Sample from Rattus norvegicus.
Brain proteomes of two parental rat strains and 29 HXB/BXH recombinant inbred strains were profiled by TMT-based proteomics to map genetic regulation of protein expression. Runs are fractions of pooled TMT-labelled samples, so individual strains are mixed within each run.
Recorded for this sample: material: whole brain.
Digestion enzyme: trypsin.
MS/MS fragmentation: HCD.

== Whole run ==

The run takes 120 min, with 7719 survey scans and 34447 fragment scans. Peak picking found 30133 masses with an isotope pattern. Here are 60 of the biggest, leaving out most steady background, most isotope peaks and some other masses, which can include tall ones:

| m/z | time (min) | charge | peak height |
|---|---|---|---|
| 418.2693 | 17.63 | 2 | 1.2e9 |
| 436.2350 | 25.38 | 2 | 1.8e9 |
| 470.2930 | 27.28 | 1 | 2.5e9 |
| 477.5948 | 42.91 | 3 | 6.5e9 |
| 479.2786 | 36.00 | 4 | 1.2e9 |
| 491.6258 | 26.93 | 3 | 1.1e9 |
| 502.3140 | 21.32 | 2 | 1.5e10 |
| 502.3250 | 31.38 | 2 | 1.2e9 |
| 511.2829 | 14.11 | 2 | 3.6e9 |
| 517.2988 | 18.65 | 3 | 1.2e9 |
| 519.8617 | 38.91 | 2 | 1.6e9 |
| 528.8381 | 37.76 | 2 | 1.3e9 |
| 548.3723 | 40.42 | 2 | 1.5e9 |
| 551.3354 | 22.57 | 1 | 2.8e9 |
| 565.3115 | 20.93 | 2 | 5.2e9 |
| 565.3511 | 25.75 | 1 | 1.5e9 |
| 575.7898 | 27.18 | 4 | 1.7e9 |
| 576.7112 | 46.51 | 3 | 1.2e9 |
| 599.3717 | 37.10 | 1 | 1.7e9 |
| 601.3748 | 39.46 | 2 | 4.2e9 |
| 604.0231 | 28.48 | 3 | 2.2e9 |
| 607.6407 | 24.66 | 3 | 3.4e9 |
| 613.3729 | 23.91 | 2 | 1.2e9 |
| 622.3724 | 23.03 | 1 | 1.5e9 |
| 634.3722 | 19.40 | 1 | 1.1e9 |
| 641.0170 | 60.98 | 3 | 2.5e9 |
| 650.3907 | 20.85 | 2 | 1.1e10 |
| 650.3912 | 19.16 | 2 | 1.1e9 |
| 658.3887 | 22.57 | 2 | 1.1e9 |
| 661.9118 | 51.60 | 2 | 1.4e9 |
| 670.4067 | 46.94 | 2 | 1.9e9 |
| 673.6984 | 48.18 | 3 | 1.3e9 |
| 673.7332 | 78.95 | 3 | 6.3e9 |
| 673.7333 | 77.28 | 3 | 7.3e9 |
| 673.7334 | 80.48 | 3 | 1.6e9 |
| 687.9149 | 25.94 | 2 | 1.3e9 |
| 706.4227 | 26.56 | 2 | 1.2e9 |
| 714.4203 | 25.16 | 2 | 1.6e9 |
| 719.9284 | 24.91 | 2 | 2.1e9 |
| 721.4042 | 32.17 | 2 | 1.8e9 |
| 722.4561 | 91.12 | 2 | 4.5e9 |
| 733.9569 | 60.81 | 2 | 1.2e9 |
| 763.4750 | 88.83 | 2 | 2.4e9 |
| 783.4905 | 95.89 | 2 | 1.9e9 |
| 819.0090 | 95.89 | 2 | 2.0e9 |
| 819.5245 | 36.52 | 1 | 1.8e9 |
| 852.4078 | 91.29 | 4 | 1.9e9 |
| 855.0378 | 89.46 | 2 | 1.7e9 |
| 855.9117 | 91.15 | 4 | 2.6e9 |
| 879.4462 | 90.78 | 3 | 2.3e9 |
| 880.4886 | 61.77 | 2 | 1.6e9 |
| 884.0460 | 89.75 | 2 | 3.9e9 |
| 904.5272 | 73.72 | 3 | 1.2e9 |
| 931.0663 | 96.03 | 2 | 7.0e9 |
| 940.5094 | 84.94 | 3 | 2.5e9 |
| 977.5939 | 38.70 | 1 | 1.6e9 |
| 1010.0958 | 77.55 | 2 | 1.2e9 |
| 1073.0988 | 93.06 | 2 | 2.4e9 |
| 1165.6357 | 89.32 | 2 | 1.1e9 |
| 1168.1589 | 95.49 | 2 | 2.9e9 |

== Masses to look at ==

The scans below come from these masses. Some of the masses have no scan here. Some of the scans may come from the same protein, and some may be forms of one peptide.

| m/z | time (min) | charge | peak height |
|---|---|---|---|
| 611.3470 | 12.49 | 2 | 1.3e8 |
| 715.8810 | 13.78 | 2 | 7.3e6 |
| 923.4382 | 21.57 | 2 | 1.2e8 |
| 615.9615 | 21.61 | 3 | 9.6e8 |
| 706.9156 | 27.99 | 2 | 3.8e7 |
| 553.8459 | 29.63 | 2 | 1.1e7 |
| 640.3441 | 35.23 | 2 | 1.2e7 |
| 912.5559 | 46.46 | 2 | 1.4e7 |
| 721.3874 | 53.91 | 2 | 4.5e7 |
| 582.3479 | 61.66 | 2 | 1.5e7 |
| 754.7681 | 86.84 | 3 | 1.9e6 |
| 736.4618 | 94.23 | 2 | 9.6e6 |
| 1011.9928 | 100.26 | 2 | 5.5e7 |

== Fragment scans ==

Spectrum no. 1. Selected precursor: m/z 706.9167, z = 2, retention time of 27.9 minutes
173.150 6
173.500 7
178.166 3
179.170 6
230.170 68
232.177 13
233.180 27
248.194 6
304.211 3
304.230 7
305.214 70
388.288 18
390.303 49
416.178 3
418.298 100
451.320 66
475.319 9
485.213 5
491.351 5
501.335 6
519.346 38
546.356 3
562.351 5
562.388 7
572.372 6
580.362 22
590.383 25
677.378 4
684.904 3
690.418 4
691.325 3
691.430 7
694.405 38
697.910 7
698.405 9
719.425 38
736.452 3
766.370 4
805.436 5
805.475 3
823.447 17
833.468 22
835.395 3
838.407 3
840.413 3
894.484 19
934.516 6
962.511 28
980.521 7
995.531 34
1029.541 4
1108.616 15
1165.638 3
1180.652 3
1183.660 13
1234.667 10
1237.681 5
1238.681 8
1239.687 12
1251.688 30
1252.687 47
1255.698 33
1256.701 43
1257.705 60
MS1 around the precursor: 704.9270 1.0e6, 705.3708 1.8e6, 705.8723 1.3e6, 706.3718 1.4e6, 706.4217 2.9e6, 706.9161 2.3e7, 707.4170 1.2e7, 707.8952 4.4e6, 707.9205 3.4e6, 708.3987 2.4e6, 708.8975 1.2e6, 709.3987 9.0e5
Best match: (+304.21)-LTAENEK(+304.21) [very high, 99%]
Fragment annotation:
cleaved tag 305.214
a1 390.303
internal TAEN 416.178
b1 418.298
y1 451.320
a2 491.351
b2-H2O 501.335
b2 519.346
y2-H2O 562.351
a3 562.388
b3-H2O 572.372
y2 580.362
b3 590.383
y3-NH3 677.378
a4 691.430
y3 694.405
prec-H2O^2 697.910
prec-NH3^2 698.405
b4 719.425
y4-H2O 805.436
a5 805.475
y4 823.447
b5 833.468
y5 894.484
a6 934.516
b6 962.511
y6 995.531

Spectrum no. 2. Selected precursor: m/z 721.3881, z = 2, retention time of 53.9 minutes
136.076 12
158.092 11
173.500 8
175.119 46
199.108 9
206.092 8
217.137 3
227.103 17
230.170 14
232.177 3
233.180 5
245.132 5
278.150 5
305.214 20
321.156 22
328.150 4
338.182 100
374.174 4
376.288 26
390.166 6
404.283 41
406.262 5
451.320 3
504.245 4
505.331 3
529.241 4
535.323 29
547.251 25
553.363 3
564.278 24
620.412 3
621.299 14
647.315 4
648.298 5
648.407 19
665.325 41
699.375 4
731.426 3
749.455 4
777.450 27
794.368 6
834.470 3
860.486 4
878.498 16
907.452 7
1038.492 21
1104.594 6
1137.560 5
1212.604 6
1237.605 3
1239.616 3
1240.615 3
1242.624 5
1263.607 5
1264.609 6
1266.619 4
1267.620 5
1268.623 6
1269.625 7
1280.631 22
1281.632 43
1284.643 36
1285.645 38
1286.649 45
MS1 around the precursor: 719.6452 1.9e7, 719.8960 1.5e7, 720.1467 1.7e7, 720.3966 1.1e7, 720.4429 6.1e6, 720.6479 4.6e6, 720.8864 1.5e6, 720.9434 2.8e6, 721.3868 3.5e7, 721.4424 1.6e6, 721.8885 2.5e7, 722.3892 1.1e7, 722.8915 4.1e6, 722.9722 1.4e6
Best match: (+304.21)-VMLETPEYR [very high, 99%]
Fragment annotation:
Imm-Y 136.076
y1-NH3 158.092
y1 175.119
internal TP 199.108
internal ML-CO 217.137
internal PE 227.103
internal ML 245.132
cleaved tag 305.214
y2-NH3 321.156
internal ETP 328.150
y2 338.182
internal MLE 374.174
a1 376.288
internal PEY 390.166
b1 404.283
b2 535.323
y4-NH3 547.251
y4 564.278
a3 620.412
y5-H2O 647.315
y5-NH3 648.298
b3 648.407
y5 665.325
a4 749.455
b4 777.450
y6 794.368
b5-H2O 860.486
b5 878.498
y7 907.452
y8 1038.492
b7 1104.594

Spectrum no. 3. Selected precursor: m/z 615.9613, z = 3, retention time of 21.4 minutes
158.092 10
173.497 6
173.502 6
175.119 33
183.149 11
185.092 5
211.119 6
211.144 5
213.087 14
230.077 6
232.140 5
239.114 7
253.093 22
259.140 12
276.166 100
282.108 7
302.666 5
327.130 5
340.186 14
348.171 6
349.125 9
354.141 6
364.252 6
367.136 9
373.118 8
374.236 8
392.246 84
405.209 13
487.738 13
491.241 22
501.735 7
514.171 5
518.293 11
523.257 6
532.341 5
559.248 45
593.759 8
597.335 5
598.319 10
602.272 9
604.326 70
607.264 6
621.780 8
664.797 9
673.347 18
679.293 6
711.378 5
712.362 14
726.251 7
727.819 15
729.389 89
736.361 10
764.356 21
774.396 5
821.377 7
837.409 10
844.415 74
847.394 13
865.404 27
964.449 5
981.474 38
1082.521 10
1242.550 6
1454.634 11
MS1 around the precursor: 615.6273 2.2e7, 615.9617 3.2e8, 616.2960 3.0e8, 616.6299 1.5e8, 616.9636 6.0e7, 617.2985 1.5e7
Best match: (+304.21)-SPDC(+57.02)THDNPLETR [very high, 99%]
Fragment annotation:
y1-NH3 158.092
y1 175.119
internal PL-CO 183.149
internal PD-CO 185.092
internal TH-CO 211.119
internal PL 211.144
internal PD 213.087
internal DN 230.077
internal TH 239.114
internal HD 253.093
y2-NH3 259.140
y2 276.166
internal DNP 327.130
internal PLE 340.186
internal THD 354.141
a1 364.252
internal HDN 367.136
internal PDC(+57.02) 373.118
b1 392.246
y3 405.209
y8^2 491.241
b6^2 501.735
internal DC(+57.02)TH 514.171
y4 518.293
b7^2 559.248
y5-H2O 597.335
y5-NH3 598.319
b3 604.326
b8-H2O^2 607.264
y10^2 621.780
b9^2 664.797
y11^2 679.293
y6-H2O 711.378
y6-NH3 712.362
internal PDC(+57.02)THD 726.251
y12^2 727.819
y6 729.389
a4 736.361
b4 764.356
a5 837.409
y7 844.415
b5-H2O 847.394
b5 865.404
y8-NH3 964.449
y8 981.474
y9 1082.521
y10 1242.550
y12 1454.634

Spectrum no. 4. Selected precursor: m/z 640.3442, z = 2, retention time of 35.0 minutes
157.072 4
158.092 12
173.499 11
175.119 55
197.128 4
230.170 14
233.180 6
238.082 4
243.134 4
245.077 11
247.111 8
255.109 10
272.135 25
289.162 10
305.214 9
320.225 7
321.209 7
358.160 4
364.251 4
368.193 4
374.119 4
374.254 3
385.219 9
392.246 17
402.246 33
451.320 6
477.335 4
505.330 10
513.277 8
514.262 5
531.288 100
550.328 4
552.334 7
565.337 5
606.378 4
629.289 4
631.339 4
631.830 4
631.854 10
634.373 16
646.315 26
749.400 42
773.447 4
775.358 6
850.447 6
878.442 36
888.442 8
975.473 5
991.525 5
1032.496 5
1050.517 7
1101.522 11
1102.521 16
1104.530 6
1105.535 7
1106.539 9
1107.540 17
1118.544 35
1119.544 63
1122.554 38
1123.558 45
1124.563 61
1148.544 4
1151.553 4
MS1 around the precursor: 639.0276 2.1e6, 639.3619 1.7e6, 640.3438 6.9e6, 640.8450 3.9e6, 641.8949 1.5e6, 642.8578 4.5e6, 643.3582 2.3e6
Best match: (+304.21)-SIEDELNR [moderate, 80%]; (+304.21)-SLEDEINR [very low, 20%]
Fragment annotation under the best match:
y1-NH3 158.092
y1 175.119
internal IE 243.134
internal ED 245.077
y2-NH3 272.135
y2 289.162
cleaved tag 305.214
internal IED 358.160
a1 364.251
internal EDE 374.119
y3-NH3 385.219
b1 392.246
y3 402.246
a2 477.335
b2 505.330
y4-H2O 513.277
y4-NH3 514.262
y4 531.288
a3 606.378
y5-NH3 629.289
prec-H2O^2 631.339
prec-NH3^2 631.830
b3 634.373
y5 646.315
b4 749.400
y6 775.358
a5 850.447
b5 878.442
y7 888.442
b6 991.525

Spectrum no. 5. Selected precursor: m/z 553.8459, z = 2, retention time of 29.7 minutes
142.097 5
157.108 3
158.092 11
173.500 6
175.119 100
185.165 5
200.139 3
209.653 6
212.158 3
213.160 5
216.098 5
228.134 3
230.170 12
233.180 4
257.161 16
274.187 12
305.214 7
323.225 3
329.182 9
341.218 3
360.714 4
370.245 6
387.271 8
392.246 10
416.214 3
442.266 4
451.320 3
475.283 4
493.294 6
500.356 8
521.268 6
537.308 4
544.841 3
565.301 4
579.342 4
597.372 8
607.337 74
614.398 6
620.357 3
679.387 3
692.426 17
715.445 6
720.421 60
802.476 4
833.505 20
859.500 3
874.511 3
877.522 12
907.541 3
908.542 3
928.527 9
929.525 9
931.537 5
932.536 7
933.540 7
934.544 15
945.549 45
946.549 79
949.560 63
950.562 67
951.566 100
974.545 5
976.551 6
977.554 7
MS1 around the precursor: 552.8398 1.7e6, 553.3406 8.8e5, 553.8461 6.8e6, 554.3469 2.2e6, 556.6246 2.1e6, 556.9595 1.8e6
Best match: (+304.21)-STNIIVR [high, 90%]
Fragment annotation:
y1-H2O 157.108
y1-NH3 158.092
y1 175.119
y2-NH3 257.161
y2 274.187
cleaved tag 305.214
internal TNI 329.182
internal NII 341.218
y3-NH3 370.245
y3 387.271
b1 392.246
internal TNII 442.266
b2-H2O 475.283
b2 493.294
y4 500.356
prec-H2O^2 544.841
a3 579.342
y5-NH3 597.372
b3 607.337
y5 614.398
a4 692.426
y6 715.445
b4 720.421
b5 833.505

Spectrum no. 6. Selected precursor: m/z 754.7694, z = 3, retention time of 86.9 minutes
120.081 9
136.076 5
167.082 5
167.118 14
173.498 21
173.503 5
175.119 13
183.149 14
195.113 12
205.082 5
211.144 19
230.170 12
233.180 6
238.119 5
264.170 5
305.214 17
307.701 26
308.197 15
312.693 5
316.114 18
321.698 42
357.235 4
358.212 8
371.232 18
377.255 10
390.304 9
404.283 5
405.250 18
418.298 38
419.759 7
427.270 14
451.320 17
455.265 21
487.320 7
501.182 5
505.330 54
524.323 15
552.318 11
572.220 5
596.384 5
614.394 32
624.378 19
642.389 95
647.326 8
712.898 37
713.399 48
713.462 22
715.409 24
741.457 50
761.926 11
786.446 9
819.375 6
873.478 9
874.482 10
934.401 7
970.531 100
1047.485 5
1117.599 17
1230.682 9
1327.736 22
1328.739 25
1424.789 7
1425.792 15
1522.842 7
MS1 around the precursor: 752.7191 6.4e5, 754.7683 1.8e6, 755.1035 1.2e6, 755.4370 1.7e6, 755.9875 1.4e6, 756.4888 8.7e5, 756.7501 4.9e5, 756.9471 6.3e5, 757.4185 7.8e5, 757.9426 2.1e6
Best match: (+304.21)-LSHVPPPLFPSAPATLASR [very high, 99%]
Fragment annotation:
Imm-F 120.081
internal PP-CO 167.118
y1 175.119
internal PL-CO 183.149
internal PP 195.113
internal PL 211.144
cleaved tag 305.214
internal PPL 308.197
b3-H2O^2 312.693
b3^2 321.698
y7^2 358.212
b4^2 371.232
a1 390.304
internal PPPL 405.250
b1 418.298
b5^2 419.759
internal PPLF 455.265
b2-H2O 487.320
b2 505.330
internal PPPLF 552.318
a3 614.394
b3-H2O 624.378
b3 642.389
y14^2 712.898
y14^2 13C 713.399
a4 713.462
y7 715.409
b4 741.457
y8 786.446
y9 873.478
y9 13C 874.482
y10 970.531
y11 1117.599
y12 1230.682
y13 1327.736
y13 13C 1328.739
y14 1424.789

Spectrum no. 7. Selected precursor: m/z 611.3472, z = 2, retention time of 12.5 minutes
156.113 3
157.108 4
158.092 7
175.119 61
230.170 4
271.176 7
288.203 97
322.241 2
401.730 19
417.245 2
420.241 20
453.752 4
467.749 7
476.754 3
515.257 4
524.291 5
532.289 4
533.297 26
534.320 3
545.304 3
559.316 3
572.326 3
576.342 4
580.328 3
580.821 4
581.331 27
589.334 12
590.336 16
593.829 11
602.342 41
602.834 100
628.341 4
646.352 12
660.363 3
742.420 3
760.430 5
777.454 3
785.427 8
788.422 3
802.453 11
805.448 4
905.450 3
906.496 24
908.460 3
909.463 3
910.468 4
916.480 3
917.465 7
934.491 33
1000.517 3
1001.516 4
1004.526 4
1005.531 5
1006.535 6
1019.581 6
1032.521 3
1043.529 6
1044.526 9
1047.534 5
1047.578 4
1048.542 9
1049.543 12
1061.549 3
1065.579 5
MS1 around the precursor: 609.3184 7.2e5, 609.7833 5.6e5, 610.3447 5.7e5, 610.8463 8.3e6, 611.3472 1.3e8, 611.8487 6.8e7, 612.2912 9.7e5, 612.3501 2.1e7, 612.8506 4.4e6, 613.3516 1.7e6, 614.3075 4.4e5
Best match: (+304.21)-DRTQELR [very high, 99%]
Fragment annotation:
y1-H2O 157.108
y1-NH3 158.092
y1 175.119
y2-NH3 271.176
y2 288.203
y6^2 401.730
y3 417.245
b1 420.241
b5^2 467.749
internal RTQE 515.257
b6^2 524.291
y4 545.304
b2-NH3 559.316
b2 576.342
prec-H2O^2 602.342
prec-NH3^2 602.834
y5-H2O 628.341
y5 646.352
b3-NH3 660.363
a4 777.454
y6-NH3 785.427
b4-NH3 788.422
y6 802.453
b4 805.448
a5 906.496
b5-H2O 916.480
b5-NH3 917.465
b5 934.491
a6 1019.581
b6 1047.578

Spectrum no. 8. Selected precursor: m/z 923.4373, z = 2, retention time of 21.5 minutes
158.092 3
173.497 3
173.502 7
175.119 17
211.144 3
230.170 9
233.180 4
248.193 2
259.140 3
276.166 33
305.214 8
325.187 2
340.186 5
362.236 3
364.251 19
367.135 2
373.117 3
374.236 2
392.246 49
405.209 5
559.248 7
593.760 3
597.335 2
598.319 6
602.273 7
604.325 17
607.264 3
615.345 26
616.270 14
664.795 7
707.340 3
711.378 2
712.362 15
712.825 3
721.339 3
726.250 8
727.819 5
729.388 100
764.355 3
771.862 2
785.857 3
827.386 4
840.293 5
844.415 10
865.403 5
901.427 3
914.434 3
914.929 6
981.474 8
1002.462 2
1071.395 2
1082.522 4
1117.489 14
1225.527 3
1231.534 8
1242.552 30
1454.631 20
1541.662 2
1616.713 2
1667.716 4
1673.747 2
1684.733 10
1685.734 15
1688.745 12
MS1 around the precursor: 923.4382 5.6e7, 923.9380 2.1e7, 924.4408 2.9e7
The same neutral mass as scan 3, in a different charge state and at about the same time. Recurring here: that scan's y3, y6, y7, y8, y9, y10, y12 and y12^2.
Best match: (+304.21)-SPDC(+57.02)THDNPLETR [very high, 99%]
Fragment annotation:
y1-NH3 158.092
y1 175.119
internal PL 211.144
y2-NH3 259.140
y2 276.166
cleaved tag 305.214
internal NPL 325.187
internal PLE 340.186
a1 364.251
internal HDN 367.135
internal PDC(+57.02) 373.117
b1 392.246
y3 405.209
b7^2 559.248
y5-H2O 597.335
y5-NH3 598.319
b3 604.325
b8-H2O^2 607.264
y5 615.345
b8^2 616.270
b9^2 664.795
y6-H2O 711.378
y6-NH3 712.362
b10-NH3^2 712.825
b10^2 721.339
internal PDC(+57.02)THD 726.250
y12^2 727.819
y6 729.388
b4 764.355
b11^2 785.857
y7-NH3 827.386
y7 844.415
b5 865.403
prec-H2O^2 914.434
prec-NH3^2 914.929
y8 981.474
b6 1002.462
y9 1082.522
b7 1117.489
y10-NH3 1225.527
b8 1231.534
y10 1242.552
y12 1454.631

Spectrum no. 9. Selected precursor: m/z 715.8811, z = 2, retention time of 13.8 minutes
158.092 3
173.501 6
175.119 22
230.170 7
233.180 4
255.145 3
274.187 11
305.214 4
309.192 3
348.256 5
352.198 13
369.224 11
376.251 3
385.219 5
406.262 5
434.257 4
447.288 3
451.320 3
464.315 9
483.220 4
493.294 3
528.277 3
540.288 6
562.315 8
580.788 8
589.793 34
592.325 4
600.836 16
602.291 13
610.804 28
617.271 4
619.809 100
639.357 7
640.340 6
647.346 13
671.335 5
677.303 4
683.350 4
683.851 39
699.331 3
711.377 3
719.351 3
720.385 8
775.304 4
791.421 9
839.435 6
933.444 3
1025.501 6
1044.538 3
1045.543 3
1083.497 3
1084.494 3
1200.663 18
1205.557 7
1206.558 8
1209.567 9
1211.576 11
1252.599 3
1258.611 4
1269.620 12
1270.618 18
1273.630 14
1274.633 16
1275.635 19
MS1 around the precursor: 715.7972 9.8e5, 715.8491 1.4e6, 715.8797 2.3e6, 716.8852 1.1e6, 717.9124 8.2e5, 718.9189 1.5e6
Best match: (+304.21)-TGEQAPSSPPR [very high, 99%]
Fragment annotation:
y1-NH3 158.092
y1 175.119
y2-NH3 255.145
cleaved tag 305.214
y3-NH3 352.198
y3 369.224
b1 406.262
b3 592.325
y6 640.340
y7 711.377
b4 720.385
b5 791.421
y8 839.435
y10 1025.501

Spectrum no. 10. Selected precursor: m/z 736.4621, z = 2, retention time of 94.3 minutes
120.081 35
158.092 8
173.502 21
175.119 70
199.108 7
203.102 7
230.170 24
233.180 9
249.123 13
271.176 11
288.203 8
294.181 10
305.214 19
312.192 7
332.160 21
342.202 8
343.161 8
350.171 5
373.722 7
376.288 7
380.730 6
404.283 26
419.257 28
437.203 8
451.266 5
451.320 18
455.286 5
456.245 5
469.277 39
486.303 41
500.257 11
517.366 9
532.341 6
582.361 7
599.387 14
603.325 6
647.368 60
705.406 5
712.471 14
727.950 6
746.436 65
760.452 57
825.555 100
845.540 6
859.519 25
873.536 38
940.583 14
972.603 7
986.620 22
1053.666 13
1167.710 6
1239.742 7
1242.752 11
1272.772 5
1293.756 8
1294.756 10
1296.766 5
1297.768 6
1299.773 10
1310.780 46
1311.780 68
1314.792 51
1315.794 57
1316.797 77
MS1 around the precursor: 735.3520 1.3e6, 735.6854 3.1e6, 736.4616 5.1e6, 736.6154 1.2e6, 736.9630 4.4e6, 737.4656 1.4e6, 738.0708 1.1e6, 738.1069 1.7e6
Best match: (+304.21)-NLDLILPTLR [very high, 99%]
Fragment annotation:
y1-NH3 158.092
y1 175.119
internal PT 199.108
y2-NH3 271.176
y2 288.203
internal LPT-H2O 294.181
cleaved tag 305.214
internal LPT 312.192
internal LDL 342.202
b1 419.257
internal LDLI 455.286
y4-NH3 469.277
y4 486.303
b2 532.341
y5-NH3 582.361
y5 599.387
b3 647.368
y6 712.471
prec-NH3^2 727.950
b4 760.452
y7 825.555
a5 845.540
b5 873.536
y8 940.583
b6 986.620
y9 1053.666

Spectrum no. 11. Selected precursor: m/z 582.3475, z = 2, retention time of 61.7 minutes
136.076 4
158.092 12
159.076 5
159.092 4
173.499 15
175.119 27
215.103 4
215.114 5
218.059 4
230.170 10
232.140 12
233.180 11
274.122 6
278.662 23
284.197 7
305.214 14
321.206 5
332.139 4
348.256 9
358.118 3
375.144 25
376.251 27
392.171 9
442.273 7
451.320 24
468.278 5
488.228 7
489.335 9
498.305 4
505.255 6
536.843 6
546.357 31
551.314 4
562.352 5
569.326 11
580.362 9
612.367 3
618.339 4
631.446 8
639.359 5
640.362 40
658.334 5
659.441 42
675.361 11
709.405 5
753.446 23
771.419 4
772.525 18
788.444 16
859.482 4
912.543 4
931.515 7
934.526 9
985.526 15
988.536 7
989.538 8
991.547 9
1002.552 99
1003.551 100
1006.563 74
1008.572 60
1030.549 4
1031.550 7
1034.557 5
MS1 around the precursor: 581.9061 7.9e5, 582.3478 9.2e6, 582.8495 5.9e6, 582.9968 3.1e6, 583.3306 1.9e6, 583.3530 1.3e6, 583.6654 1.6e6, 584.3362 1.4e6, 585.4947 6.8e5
Best match: (+304.21)-ALGLLC(+57.02)GR [very high, 99%]
Fragment annotation:
y1-NH3 158.092
y1 175.119
y2-NH3 215.114
y2 232.140
internal LGL 284.197
cleaved tag 305.214
a1 348.256
y3-NH3 375.144
b1 376.251
y3 392.171
y4-NH3 488.228
b2 489.335
y4 505.255
b3 546.357
y5 618.339
a4 631.446
y6-NH3 658.334
b4 659.441
y6 675.361
y7-NH3 771.419
b5 772.525
y7 788.444

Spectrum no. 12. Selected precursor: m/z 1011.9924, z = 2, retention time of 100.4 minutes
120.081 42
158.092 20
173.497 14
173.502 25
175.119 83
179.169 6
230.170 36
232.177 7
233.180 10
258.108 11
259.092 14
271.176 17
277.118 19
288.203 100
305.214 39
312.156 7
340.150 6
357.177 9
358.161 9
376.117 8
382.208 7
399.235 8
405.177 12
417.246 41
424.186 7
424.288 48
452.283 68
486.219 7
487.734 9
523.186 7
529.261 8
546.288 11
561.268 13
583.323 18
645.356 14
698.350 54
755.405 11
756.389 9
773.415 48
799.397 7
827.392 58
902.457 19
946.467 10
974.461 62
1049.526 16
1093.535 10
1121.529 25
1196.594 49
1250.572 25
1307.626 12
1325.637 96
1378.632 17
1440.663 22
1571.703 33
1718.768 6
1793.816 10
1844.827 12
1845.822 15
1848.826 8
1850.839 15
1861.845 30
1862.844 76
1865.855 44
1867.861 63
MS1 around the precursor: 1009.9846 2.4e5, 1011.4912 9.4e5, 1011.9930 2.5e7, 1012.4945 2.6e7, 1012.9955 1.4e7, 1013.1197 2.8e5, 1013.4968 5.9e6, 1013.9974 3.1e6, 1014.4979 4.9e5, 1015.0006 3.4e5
Best match: (+304.21)-FMDEFFEQVEEIR [very high, 99%]
Fragment annotation:
Imm-F 120.081
y1-NH3 158.092
y1 175.119
internal EQ 258.108
internal EE 259.092
y2-NH3 271.176
internal EF 277.118
y2 288.203
cleaved tag 305.214
internal VEE-H2O 340.150
internal EQV 357.177
internal VEE 358.161
internal MDE 376.117
y3-H2O 399.235
internal FEQ 405.177
y3 417.246
internal EFF 424.186
a1 424.288
b1 452.283
internal EQVE 486.219
internal MDEF 523.186
y4-NH3 529.261
y4 546.288
b2 583.323
y5 645.356
b3 698.350
y6-H2O 755.405
y6-NH3 756.389
y6 773.415
a4 799.397
b4 827.392
y7 902.457
a5 946.467
b5 974.461
y8 1049.526
a6 1093.535
b6 1121.529
y9 1196.594
b7 1250.572
y10-H2O 1307.626
y10 1325.637
b8 1378.632
y11 1440.663
y12 1571.703
b11-NH3 1718.768

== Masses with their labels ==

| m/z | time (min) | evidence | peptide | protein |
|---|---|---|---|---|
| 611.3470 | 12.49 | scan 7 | (+304.21)-DRTQELR | Stx1b (or a close relative) |
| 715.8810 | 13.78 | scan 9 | (+304.21)-TGEQAPSSPPR | Ptprf |
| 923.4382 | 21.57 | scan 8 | (+304.21)-SPDC(+57.02)THDNPLETR | Atp1a3 |
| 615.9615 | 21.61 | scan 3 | (+304.21)-SPDC(+57.02)THDNPLETR | Atp1a3 |
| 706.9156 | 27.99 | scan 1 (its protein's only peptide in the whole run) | (+304.21)-LTAENEK(+304.21) | Specc1 (rests on one peptide) |
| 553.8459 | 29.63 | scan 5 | (+304.21)-STNIIVR | Mdga2 |
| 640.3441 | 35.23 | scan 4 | (+304.21)-SIEDELNR (I or L uncertain) | Npc1 |
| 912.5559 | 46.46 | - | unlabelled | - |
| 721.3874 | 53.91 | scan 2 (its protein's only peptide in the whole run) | (+304.21)-VMLETPEYR | Cyrib (rests on one peptide) |
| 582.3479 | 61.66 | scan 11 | (+304.21)-ALGLLC(+57.02)GR | Npc1 |
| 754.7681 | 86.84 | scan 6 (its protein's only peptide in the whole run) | (+304.21)-LSHVPPPLFPSAPATLASR | Hnrnpdl (rests on one peptide) |
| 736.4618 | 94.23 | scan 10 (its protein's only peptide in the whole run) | (+304.21)-NLDLILPTLR | Adgrb3 (rests on one peptide) |
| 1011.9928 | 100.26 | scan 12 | (+304.21)-FMDEFFEQVEEIR | Stx1b (or a close relative) |

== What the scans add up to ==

- Scans 4 and 11: 2 peptides of NPC intracellular cholesterol transporter 1 (Npc1, G3V7K5). These scans cover residues 173-180 and 609-616 of its 1278 residues.
- Scans 7 and 12: 2 peptides of Syntaxin-1B (Stx1b, P61265). These scans cover residues 3-9 and 28-40 of its 288 residues. Each could also come from a close relative.